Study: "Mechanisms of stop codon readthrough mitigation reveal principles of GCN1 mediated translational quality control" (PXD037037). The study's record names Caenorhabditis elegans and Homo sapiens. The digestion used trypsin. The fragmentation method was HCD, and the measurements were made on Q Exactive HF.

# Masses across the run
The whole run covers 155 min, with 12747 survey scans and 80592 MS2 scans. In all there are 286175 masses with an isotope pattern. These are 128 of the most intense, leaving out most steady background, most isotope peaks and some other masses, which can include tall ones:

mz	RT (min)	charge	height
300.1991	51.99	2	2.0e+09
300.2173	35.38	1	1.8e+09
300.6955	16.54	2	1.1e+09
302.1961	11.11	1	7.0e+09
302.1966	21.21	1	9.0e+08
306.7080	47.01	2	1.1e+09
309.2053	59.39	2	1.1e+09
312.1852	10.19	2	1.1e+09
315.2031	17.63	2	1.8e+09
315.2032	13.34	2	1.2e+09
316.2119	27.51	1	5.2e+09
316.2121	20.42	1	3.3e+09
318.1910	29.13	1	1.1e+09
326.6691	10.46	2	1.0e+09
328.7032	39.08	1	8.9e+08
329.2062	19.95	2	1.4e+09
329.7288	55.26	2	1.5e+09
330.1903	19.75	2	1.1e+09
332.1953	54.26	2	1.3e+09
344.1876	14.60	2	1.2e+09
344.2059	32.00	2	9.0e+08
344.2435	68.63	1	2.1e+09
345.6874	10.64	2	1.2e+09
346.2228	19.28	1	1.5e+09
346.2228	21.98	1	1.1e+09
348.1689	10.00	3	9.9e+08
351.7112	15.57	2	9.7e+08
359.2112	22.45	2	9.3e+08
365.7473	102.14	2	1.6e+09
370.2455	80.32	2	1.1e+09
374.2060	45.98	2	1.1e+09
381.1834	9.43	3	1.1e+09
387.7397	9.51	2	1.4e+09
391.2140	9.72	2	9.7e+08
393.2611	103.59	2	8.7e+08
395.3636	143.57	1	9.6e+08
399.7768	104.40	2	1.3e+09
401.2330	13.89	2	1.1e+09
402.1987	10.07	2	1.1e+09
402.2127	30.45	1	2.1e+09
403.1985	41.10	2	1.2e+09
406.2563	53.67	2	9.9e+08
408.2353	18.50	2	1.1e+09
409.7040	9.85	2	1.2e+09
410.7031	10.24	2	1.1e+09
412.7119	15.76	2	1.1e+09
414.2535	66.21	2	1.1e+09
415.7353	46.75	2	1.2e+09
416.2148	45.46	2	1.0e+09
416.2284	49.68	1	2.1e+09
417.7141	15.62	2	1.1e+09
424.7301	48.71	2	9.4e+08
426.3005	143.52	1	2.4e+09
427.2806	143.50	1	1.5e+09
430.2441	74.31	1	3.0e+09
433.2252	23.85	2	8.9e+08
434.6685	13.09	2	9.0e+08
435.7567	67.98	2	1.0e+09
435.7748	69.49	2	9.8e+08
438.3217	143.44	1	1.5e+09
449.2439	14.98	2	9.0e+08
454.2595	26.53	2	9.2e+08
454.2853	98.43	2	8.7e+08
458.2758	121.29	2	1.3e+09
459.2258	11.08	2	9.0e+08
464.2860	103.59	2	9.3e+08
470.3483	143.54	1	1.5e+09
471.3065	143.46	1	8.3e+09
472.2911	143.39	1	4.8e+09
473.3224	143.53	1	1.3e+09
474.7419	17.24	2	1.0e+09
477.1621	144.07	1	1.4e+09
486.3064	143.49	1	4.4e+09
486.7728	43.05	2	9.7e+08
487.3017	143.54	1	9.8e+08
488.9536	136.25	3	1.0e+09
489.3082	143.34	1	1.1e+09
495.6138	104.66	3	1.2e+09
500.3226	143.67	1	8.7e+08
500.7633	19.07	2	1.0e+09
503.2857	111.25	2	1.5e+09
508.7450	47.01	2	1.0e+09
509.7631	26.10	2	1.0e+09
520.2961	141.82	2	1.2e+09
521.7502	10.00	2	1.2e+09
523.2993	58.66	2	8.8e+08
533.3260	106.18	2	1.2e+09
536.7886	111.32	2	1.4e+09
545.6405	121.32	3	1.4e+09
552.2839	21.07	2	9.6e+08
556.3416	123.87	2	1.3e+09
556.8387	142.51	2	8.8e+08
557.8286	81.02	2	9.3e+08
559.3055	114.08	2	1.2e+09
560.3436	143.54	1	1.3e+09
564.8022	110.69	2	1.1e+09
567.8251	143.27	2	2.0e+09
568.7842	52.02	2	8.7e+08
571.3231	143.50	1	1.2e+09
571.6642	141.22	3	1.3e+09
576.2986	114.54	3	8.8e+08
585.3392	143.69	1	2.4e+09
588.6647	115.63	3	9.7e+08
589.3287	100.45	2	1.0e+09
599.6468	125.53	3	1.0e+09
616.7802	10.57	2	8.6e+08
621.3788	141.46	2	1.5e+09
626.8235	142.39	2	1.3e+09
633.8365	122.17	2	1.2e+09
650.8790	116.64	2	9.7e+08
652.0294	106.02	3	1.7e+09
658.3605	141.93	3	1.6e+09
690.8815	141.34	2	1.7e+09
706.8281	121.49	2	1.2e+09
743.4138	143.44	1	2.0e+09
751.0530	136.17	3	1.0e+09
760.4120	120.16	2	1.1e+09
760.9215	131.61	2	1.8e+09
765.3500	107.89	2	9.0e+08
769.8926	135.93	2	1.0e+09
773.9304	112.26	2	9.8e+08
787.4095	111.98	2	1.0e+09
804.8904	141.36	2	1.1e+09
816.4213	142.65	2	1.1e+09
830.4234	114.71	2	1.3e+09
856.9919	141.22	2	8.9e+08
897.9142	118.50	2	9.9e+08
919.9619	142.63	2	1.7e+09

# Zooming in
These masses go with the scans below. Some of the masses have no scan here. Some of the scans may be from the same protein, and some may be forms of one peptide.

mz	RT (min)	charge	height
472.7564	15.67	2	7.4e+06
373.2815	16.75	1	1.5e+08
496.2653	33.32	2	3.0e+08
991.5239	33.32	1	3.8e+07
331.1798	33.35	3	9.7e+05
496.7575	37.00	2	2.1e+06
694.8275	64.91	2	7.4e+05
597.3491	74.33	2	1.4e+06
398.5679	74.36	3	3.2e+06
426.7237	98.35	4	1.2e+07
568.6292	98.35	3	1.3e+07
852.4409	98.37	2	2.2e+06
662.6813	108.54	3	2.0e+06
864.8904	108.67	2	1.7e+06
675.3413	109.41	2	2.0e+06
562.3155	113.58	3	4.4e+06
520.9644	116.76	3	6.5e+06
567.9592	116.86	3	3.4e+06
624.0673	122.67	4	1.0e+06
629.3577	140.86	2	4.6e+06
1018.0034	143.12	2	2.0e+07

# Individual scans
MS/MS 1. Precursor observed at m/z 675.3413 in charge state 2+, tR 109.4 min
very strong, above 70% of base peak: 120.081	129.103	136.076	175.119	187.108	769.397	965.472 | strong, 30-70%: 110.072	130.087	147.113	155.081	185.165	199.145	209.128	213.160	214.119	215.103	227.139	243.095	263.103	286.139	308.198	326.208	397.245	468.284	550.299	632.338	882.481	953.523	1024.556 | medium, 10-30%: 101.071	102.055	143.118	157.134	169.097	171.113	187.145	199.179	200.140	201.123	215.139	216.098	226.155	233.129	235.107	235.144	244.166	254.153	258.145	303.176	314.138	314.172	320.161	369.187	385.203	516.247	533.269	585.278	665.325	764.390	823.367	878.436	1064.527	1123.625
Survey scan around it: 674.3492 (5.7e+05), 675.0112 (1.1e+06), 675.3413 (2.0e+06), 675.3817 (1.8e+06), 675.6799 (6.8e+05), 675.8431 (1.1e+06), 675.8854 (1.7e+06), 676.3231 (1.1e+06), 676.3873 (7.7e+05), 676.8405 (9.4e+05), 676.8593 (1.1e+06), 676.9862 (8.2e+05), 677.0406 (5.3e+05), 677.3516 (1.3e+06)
Best hit: GDLVSNVDFVER (prob. 0.98)
Protein: Torsin-like protein (ooc-5, Q95NU5)
Marked peaks:
175.119: y1
550.299: y4
665.325: y5
764.390: y6
878.436: y7
965.472: y8
1064.527: y9
286.139: b3
385.203: b4
533.269: y4-17
258.145: a3
102.055: immonium E
120.081: immonium F

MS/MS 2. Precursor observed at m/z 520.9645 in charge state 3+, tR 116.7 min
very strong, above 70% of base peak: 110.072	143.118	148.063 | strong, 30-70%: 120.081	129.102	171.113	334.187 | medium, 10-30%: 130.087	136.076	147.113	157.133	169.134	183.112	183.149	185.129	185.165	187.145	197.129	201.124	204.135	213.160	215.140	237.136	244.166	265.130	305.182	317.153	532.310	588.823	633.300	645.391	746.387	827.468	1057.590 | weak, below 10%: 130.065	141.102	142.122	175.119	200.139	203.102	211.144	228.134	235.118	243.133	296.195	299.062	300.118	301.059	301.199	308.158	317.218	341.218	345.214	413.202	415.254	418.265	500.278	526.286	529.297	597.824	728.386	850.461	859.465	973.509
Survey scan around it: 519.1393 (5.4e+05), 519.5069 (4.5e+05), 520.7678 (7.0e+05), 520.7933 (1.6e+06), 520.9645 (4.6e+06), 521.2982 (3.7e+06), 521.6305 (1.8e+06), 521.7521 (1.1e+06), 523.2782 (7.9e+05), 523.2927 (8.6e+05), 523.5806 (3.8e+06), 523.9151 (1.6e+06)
Best hit: AVPVHPSDILNLTGK (prob. 0.99)
Protein: BgtE (CELE_Y54G9A.5, Q9XWG8)
Marked peaks:
147.113: y1
204.135: y2
305.182: y3
418.265: y4
532.310: y5
645.391: y6
1057.590: y10
529.297: y10(2+)
597.824: y11(2+)
171.113: b2
129.102: y1-18
130.087: y1-17
201.124: y4-17(2+)
588.823: y11-18(2+)
143.118: a2
169.134: internal VP-28
187.145: internal LT-28
197.129: internal VP
200.139: internal LN-28
215.140: internal LT
228.134: internal LN
235.118: internal HP
237.136: internal VH
296.195: internal VPV
300.118: internal PSD
334.187: internal PVH
341.218: internal ILN
413.202: internal PSDI
526.286: internal PSDIL
633.300: internal PVHPSD
110.072: immonium H

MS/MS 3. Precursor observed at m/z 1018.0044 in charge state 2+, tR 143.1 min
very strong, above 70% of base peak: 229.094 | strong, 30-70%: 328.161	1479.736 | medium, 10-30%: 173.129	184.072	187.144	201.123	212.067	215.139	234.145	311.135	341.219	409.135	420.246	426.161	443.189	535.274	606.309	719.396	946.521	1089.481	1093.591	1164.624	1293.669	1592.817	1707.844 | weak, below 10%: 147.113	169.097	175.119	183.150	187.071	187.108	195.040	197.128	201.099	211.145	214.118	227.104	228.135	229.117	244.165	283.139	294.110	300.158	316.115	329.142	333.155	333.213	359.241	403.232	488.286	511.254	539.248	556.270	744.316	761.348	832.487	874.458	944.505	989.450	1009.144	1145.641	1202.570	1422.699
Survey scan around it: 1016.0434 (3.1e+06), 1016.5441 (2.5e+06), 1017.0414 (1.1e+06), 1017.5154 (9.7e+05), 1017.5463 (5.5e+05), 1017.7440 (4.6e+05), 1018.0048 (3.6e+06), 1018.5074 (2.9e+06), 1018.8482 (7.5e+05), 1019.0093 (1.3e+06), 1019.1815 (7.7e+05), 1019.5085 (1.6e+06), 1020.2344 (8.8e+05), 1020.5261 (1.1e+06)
Best hit: NNVDLGEEAFNILADSVSK (prob. 0.99)
Protein: Conserved Edge Expressed protein (cee-1, Q19824)
Marked peaks:
147.113: y1
234.145: y2
333.213: y3
420.246: y4
535.274: y5
606.309: y6
719.396: y7
946.521: y9
1093.591: y10
1164.624: y11
1293.669: y12
1422.699: y13
1479.736: y14
1592.817: y15
1707.844: y16
229.094: b2
328.161: b3
443.189: b4
556.270: b5
1089.481: b10
212.067: b2-17
311.135: b3-17
426.161: b4-17
539.248: b5-17
201.099: a2
169.097: internal SV-18
187.071: internal GE
187.108: internal SV
201.123: internal DL-28
214.118: internal NV
228.135: internal NI
229.117: internal DL
300.158: internal LGE
316.115: internal GEE
333.155: internal AFN
341.219: internal NIL
488.286: internal FNIL

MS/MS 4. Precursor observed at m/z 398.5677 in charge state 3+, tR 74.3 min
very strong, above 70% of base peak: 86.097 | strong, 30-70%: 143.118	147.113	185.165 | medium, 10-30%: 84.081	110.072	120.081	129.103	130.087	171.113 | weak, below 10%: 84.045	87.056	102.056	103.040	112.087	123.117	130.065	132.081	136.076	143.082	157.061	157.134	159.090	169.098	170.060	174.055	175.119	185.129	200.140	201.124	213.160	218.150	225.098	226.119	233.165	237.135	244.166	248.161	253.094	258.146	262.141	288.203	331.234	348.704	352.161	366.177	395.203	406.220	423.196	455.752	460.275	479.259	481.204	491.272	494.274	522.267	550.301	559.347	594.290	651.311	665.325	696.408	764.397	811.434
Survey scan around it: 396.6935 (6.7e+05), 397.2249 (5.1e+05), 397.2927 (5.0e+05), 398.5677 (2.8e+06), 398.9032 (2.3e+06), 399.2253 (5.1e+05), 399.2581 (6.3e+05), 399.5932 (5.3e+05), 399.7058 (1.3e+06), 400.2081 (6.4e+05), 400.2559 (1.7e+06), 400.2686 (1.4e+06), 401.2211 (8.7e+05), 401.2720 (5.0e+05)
Best hit: LVAVDHVELAK (prob. 0.99)
Protein: Conserved Edge Expressed protein (cee-1, Q19824)
Marked peaks:
147.113: y1
218.150: y2
331.234: y3
460.275: y4
559.347: y5
696.408: y6
348.704: y6(2+)
811.434: y7
406.220: y7(2+)
455.752: y8(2+)
491.272: y9(2+)
213.160: b2
129.103: y1-18
130.087: y1-17
200.140: y2-18
201.124: y2-17
185.165: a2
143.118: internal VA-28
157.134: internal LA-28
171.113: internal VA
185.129: internal LA
225.098: internal DH-28
237.135: internal HV
253.094: internal DH
352.161: internal VDH
366.177: internal HVE
423.196: internal AVDH
479.259: internal HVEL
481.204: internal DHVE
84.045: immonium E-18
84.081: immonium K-17
86.097: immonium L/I
102.056: immonium E
110.072: immonium H

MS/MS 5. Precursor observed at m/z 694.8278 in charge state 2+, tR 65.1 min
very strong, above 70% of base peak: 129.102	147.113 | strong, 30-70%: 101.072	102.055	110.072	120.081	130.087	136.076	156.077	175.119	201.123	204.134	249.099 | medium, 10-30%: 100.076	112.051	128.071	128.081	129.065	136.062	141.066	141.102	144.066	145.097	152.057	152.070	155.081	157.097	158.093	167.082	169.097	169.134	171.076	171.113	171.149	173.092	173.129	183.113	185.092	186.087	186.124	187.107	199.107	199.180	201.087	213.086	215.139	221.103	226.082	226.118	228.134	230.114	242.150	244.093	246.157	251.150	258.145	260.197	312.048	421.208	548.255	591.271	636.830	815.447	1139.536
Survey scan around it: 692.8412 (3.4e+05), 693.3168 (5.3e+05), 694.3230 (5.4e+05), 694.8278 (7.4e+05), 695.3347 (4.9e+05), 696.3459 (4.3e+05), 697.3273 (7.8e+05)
Best hit: no reliable match

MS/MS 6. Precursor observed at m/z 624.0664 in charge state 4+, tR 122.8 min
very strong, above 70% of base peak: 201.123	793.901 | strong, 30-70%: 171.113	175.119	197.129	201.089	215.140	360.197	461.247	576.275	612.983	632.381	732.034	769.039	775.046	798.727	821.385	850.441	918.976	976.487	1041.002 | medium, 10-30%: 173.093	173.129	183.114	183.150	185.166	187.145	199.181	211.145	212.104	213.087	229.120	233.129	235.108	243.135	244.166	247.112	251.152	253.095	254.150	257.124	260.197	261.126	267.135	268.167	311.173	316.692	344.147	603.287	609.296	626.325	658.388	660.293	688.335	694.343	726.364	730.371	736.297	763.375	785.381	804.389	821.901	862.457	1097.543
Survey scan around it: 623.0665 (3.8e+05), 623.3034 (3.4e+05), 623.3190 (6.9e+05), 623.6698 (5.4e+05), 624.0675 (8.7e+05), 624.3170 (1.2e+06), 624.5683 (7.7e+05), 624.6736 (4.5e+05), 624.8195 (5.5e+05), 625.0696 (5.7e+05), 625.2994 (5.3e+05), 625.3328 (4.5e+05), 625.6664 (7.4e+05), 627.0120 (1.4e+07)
Best hit: VAELEDHIQQLRQELDDQSAR (prob. 0.99)
Protein: Spindle-defective protein 5 (spd-5, P91349)
Marked peaks:
175.119: y1
461.247: y4
576.275: y5
804.389: y7
609.296: y10(2+)
793.901: y13(2+)
850.441: y14(2+)
918.976: y15(2+)
612.983: y15(3+)
976.487: y16(2+)
1041.002: y17(2+)
694.343: y17(3+)
1097.543: y18(2+)
732.034: y18(3+)
775.046: y19(3+)
798.727: y20(3+)
171.113: b2
785.381: y13-17(2+)
344.147: internal LDD

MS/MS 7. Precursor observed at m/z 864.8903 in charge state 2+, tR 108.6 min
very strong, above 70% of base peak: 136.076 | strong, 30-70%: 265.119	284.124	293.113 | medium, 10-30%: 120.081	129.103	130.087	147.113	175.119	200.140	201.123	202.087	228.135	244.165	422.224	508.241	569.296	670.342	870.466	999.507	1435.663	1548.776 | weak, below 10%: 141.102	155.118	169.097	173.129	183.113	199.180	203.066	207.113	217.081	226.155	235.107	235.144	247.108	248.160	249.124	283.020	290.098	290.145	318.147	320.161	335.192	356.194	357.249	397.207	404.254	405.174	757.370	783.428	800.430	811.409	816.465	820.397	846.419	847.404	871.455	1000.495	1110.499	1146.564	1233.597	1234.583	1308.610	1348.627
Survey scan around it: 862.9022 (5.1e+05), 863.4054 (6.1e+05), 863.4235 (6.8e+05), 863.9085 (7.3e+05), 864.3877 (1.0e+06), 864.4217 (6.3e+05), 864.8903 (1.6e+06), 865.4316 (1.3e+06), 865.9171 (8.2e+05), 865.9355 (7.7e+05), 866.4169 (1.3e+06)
Best hit: YESDSFESITFSSTK isolated at M+1 (prob. 0.99)
Protein: BgtE (CELE_Y54G9A.5, Q9XWG8)
Marked peaks:
147.113: y1
248.160: y2
335.192: y3
422.224: y4
569.296: y5
670.342: y6
783.428: y7
870.466: y8
999.507: y9
1146.564: y10
1233.597: y11
1348.627: y12
1435.663: y13
293.113: b2
129.103: y1-18
130.087: y1-17
265.119: a2
173.129: internal SI-28
183.113: internal SI-18
201.123: internal SI
203.066: internal SD
207.113: internal SF-28
217.081: internal ES
235.107: internal SF
249.124: internal TF
290.098: internal SDS
120.081: immonium F
136.076: immonium Y

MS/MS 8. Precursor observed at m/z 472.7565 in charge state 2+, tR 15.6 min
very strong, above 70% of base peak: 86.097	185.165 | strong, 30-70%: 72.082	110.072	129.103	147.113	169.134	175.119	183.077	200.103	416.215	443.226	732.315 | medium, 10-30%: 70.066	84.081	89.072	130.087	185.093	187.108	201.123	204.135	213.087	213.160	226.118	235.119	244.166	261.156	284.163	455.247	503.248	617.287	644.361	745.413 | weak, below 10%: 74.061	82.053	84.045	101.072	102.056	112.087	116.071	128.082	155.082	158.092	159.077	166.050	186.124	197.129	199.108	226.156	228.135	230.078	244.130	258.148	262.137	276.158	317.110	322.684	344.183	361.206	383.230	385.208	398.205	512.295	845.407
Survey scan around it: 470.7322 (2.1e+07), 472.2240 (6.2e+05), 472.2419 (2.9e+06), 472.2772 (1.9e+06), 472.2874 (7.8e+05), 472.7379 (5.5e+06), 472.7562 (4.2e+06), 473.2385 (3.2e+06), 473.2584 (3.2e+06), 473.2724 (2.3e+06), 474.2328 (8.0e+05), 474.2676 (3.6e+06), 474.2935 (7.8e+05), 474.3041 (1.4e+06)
Best hit: AQTPK(+58.01)VDK (prob. 0.75); something else (prob. 0.25)
Protein: Ubiquitin-like domain-containing protein (fau-1, Q18231), if the peptide is right
Marked peaks:
147.113: y1
262.137: y2
361.206: y3
644.361: y5
322.684: y5(2+)
745.413: y6
200.103: b2
398.205: b4
129.103: y1-18
130.087: y1-17
244.130: y2-18
344.183: y3-17
183.077: b2-17
383.230: internal PK(+58.01)V
385.208: internal TPK(+58.01)
70.066: immonium P
72.082: immonium V
74.061: immonium T
84.045: immonium Q-17
84.081: immonium K-17
101.072: immonium Q

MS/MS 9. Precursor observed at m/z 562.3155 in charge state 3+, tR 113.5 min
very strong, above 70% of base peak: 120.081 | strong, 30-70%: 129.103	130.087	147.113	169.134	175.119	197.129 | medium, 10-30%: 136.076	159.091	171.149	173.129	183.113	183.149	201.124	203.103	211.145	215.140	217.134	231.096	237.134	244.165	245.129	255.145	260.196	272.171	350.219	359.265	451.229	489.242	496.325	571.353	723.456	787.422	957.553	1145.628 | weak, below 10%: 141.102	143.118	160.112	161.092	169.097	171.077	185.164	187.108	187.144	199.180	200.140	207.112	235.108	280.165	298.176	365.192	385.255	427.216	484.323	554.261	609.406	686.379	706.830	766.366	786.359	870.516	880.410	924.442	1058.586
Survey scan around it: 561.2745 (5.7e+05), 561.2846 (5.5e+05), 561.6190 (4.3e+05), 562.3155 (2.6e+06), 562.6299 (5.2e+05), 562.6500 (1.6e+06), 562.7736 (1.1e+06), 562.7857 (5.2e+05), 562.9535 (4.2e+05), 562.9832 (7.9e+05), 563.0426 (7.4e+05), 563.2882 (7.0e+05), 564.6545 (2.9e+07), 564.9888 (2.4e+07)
Best hit: LPVTESTSFNIHVIK (prob. 0.99)
Protein: DUF4091 domain-containing protein (CELE_F31E8.5, Q19938)
Marked peaks:
147.113: y1
260.196: y2
359.265: y3
496.325: y4
609.406: y5
723.456: y6
870.516: y7
957.553: y8
1058.586: y9
1145.628: y10
211.145: b2
129.103: y1-18
130.087: y1-17
183.149: a2
280.165: internal PVT-18
298.176: internal PVT
350.219: internal IHV
365.192: internal NIH
427.216: internal PVTE
120.081: immonium F

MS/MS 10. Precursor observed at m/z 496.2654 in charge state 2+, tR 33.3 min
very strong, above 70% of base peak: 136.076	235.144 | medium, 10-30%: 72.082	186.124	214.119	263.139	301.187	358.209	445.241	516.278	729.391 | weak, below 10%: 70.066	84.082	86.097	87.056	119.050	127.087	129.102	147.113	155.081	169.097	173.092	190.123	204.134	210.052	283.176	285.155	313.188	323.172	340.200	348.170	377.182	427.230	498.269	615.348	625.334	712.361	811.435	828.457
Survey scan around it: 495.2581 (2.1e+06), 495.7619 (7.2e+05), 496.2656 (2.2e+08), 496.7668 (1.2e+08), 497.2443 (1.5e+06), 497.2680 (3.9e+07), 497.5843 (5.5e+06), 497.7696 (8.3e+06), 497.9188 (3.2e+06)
Best hit: YVNVASGPGK (prob. 0.99)
Protein: Ubiquitin-like domain-containing protein (fau-1, Q18231)
Marked peaks:
147.113: y1
204.134: y2
301.187: y3
358.209: y4
445.241: y5
516.278: y6
615.348: y7
729.391: y8
828.457: y9
263.139: b2
377.182: b3
129.102: y1-18
186.124: y2-18
283.176: y3-18
340.200: y4-18
427.230: y5-18
214.119: y5-18(2+)
498.269: y6-18
712.361: y8-17
811.435: y9-17
235.144: a2
127.087: internal GP-28
155.081: internal GP
285.155: internal NVA
313.188: internal VNV
70.066: immonium P
72.082: immonium V
84.082: immonium K-17
87.056: immonium N
136.076: immonium Y

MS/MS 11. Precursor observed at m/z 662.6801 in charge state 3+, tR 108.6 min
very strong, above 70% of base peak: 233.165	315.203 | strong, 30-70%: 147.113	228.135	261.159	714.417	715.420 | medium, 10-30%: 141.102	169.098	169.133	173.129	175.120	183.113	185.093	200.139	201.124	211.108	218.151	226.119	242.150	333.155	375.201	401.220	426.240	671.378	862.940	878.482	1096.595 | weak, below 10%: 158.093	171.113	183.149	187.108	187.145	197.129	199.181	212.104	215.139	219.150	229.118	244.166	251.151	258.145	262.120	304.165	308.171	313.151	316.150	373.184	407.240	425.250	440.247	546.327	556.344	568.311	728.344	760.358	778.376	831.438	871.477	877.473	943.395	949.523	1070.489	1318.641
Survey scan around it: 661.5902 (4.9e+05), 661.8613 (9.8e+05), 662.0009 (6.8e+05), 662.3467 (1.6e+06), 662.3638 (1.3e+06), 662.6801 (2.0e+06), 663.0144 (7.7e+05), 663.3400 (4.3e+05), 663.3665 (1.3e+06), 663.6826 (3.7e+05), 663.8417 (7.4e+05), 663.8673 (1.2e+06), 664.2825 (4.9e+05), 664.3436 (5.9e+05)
Best hit: IFVGLHGM(+15.99)NESLDIQPAK isolated at M+1 (prob. 0.98)
Protein: Aquaporin-9 (aqp-8, Q7Z138)
Marked peaks:
147.113: y1
218.151: y2
315.203: y3
556.344: y5
671.378: y6
871.477: y8
1318.641: y12
728.344: y13(2+)
862.940: y16(2+)
261.159: b2
200.139: y2-18
201.124: y2-17
425.250: y4-18
426.240: y4-17
233.165: a2
304.165: internal FVG
308.171: internal GLH
316.150: internal SLD
407.240: internal VGLH

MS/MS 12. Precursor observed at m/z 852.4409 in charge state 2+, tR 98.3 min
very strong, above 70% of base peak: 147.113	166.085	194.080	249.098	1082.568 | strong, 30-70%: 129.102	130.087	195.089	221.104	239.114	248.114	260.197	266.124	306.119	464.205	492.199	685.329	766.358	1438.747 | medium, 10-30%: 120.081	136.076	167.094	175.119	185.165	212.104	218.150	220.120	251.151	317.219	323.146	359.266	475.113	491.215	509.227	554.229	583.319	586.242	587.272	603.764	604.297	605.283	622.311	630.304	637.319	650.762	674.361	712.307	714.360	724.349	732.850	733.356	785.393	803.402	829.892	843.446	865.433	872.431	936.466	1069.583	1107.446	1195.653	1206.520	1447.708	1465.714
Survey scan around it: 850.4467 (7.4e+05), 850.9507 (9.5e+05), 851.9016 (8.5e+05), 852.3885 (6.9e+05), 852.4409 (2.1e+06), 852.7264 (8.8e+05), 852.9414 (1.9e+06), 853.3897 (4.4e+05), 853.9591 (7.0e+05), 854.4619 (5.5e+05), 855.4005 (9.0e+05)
Best hit: QHGWLPISAMHEVAK (prob. 0.99)
Protein: Probable NADH dehydrogenase [ubiquinone] flavoprotein 2, mitochondrial (nduv-2, Q20719)
Marked peaks:
147.113: y1
218.150: y2
317.219: y3
583.319: y5
714.360: y6
785.393: y7
872.431: y8
1082.568: y10
1195.653: y11
1438.747: y13
266.124: b2
323.146: b3
509.227: b4
622.311: b5
129.102: y1-18
130.087: y1-17
248.114: b2-18
249.098: b2-17
306.119: b3-17
491.215: b4-18
492.199: b4-17
604.297: b5-18
605.283: b5-17
685.329: b12-18(2+)
167.094: internal HG-28
195.089: internal HG

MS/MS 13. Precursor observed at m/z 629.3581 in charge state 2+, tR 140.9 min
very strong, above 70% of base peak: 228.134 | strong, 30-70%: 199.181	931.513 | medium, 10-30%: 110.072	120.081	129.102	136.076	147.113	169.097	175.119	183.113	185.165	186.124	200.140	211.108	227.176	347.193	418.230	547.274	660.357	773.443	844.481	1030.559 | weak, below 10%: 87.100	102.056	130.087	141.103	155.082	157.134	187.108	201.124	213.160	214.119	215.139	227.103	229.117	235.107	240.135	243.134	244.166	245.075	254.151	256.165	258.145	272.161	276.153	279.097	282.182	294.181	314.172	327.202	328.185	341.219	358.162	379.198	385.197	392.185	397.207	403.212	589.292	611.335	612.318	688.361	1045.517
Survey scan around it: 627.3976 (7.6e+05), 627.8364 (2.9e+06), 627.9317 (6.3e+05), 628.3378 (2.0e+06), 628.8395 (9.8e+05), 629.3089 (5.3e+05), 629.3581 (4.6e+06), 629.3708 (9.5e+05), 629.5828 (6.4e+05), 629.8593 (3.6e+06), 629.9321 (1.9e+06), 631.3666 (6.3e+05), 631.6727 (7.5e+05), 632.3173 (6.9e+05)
Best hit: LNVSAILEAAEK (prob. 0.99)
Protein: Spindle-defective protein 5 (spd-5, P91349)
Marked peaks:
147.113: y1
276.153: y2
347.193: y3
418.230: y4
547.274: y5
660.357: y6
773.443: y7
844.481: y8
931.513: y9
228.134: b2
327.202: b3
129.102: y1-18
130.087: y1-17
258.145: y2-18
211.108: b2-17
397.207: b4-17
200.140: a2
169.097: internal VS-18
186.124: internal NV-28
187.108: internal VS
199.181: internal IL-28
214.119: internal NV
215.139: internal LE-28
227.176: internal IL
243.134: internal LE
254.151: internal SAI-18
272.161: internal SAI
314.172: internal LEA
102.056: immonium E

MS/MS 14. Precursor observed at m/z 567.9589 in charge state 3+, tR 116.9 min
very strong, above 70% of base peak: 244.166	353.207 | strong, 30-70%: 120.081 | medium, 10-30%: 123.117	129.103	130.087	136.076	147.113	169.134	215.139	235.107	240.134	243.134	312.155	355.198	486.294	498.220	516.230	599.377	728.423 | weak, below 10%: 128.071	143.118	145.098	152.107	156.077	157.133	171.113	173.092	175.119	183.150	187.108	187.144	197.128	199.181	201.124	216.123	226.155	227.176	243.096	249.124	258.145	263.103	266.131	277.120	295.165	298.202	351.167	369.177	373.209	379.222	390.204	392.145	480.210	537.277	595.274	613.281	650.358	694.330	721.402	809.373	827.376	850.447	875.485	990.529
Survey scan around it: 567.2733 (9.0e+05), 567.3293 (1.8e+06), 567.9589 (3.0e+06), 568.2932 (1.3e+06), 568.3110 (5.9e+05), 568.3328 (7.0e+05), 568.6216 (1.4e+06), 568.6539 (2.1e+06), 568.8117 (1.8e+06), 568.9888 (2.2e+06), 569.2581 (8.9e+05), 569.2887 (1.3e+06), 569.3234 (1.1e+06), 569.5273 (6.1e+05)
Best hit: EKEEPVDFEILEPK (prob. 0.99)
Protein: Putative fatty acid elongase 3 (elo-3, P49191)
Marked peaks:
147.113: y1
244.166: y2
373.209: y3
187.108: y3(2+)
486.294: y4
599.377: y5
728.423: y6
875.485: y7
258.145: b2
516.230: b4
613.281: b5
827.376: b7
129.103: y1-18
130.087: y1-17
226.155: y2-18
355.198: y3-18
240.134: b2-18
369.177: b3-18
498.220: b4-18
595.274: b5-18
809.373: b7-18
169.134: internal PV-28
197.128: internal PV
199.181: internal IL-28
215.139: internal EI-28
227.176: internal IL
235.107: internal DF-28
243.134: internal EI
249.124: internal FE-28
263.103: internal DF
277.120: internal FE
312.155: internal PVD
390.204: internal FEI
392.145: internal DFE
120.081: immonium F

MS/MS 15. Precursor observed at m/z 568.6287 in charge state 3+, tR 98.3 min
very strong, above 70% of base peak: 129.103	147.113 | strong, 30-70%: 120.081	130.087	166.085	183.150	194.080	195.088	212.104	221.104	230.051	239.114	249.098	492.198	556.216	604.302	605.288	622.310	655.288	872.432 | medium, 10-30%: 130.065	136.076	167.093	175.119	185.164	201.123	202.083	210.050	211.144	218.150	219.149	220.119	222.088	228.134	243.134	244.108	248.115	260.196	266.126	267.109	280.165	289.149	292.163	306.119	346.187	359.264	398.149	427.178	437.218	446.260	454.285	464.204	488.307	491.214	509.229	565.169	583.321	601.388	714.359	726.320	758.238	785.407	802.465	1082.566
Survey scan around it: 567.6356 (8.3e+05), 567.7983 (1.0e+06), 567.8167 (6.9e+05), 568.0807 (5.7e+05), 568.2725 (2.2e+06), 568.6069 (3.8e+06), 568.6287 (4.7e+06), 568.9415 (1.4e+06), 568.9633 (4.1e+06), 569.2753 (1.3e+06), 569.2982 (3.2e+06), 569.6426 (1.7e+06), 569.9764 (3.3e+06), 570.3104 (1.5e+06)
Same neutral mass as scan 12, in a different charge state and at about the same time. Recurring here: that scan's b5, y1, y2, y5, y6, y7, y8 and y10.
Best hit: QHGWLPISAMHEVAK (prob. 0.99)
Protein: Probable NADH dehydrogenase [ubiquinone] flavoprotein 2, mitochondrial (nduv-2, Q20719)
Marked peaks:
147.113: y1
218.150: y2
446.260: y4
583.321: y5
292.163: y5(2+)
714.359: y6
785.407: y7
872.432: y8
1082.566: y10
266.126: b2
509.229: b4
622.310: b5
129.103: y1-18
130.087: y1-17
201.123: y2-17
248.115: b2-18
249.098: b2-17
306.119: b3-17
491.214: b4-18
492.198: b4-17
604.302: b5-18
605.288: b5-17
398.149: internal MHE
427.178: internal SAMH
437.218: internal HEVA

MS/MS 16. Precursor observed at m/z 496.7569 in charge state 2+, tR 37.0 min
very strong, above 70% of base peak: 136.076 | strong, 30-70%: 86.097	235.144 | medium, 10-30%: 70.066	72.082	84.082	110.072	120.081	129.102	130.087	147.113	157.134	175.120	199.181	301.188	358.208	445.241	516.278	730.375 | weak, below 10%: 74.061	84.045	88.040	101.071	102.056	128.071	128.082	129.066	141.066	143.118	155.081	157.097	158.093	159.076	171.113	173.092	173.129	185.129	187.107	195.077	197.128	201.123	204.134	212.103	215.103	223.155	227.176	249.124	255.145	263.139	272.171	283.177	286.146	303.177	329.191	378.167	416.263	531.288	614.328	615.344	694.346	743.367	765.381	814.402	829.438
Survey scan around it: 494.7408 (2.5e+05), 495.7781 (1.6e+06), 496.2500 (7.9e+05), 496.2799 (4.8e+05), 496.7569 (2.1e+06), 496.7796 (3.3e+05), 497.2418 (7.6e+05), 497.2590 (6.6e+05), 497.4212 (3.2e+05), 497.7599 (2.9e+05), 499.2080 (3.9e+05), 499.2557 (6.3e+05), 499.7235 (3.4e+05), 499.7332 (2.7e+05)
Compared with scan 10, the neutral mass is about 0.98 Da heavier. Recurring here: scan 10's b2, y1, y2, y3, y4, y5, y6 and y7. Moved by the same mass: that scan's b3 to 378.167, y8 to 730.375, y9 to 829.438.
Best hit: YVN(+0.98)VASGPGK (prob. 0.99)
Protein: Ubiquitin-like domain-containing protein (fau-1, Q18231)
Marked peaks:
147.113: y1
204.134: y2
301.188: y3
358.208: y4
445.241: y5
516.278: y6
615.344: y7
730.375: y8
829.438: y9
263.139: b2
378.167: b3
129.102: y1-18
130.087: y1-17
187.107: y2-17
283.177: y3-18
235.144: a2
141.066: internal AS-18
143.118: internal VA-28
155.081: internal GP
159.076: internal AS
171.113: internal VA
212.103: internal GPG
215.103: internal VN(+0.98)
70.066: immonium P
72.082: immonium V
84.082: immonium K-17
136.076: immonium Y

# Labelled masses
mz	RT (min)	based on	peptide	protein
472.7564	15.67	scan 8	AQTPK(+58.01)VDK (uncertain)	fau-1, if the peptide is right
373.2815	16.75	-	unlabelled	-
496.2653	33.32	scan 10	YVNVASGPGK	fau-1
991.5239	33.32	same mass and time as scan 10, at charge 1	YVNVASGPGK	fau-1
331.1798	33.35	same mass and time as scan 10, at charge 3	YVNVASGPGK	fau-1
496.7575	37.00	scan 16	YVN(+0.98)VASGPGK	fau-1
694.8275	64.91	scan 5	unlabelled	-
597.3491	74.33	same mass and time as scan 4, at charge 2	LVAVDHVELAK	cee-1
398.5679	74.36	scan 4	LVAVDHVELAK	cee-1
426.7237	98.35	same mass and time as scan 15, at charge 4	QHGWLPISAMHEVAK	nduv-2
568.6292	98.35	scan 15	QHGWLPISAMHEVAK	nduv-2
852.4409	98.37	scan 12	QHGWLPISAMHEVAK	nduv-2
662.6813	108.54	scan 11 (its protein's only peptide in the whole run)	IFVGLHGM(+15.99)NESLDIQPAK isolated at M+1	aqp-8 (rests on one peptide)
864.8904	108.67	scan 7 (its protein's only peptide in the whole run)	YESDSFESITFSSTK isolated at M+1	BgtE (Q9XWG8) (rests on one peptide)
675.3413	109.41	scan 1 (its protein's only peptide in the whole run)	GDLVSNVDFVER	ooc-5 (rests on one peptide)
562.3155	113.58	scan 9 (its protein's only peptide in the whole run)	LPVTESTSFNIHVIK	DUF4091 domain-containing protein (Q19938) (rests on one peptide)
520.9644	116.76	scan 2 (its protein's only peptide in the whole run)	AVPVHPSDILNLTGK	BgtE (Q9XWG8) (rests on one peptide)
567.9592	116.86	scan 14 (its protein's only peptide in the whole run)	EKEEPVDFEILEPK	elo-3 (rests on one peptide)
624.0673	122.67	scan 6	VAELEDHIQQLRQELDDQSAR	spd-5
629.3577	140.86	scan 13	LNVSAILEAAEK	spd-5
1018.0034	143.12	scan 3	NNVDLGEEAFNILADSVSK	cee-1

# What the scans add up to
- Scans 2 and 7: 2 peptides of BgtE (CELE_Y54G9A.5, Q9XWG8). These scans cover residues 163-177 and 182-196 of its 220 residues.
- Scans 3 and 4: 2 peptides of Conserved Edge Expressed protein (cee-1, Q19824). These scans cover residues 76-94 and 154-164 of its 362 residues.
- Scans 6 and 13: 2 peptides of Spindle-defective protein 5 (spd-5, P91349). These scans cover residues 222-242 and 632-643 of its 1198 residues.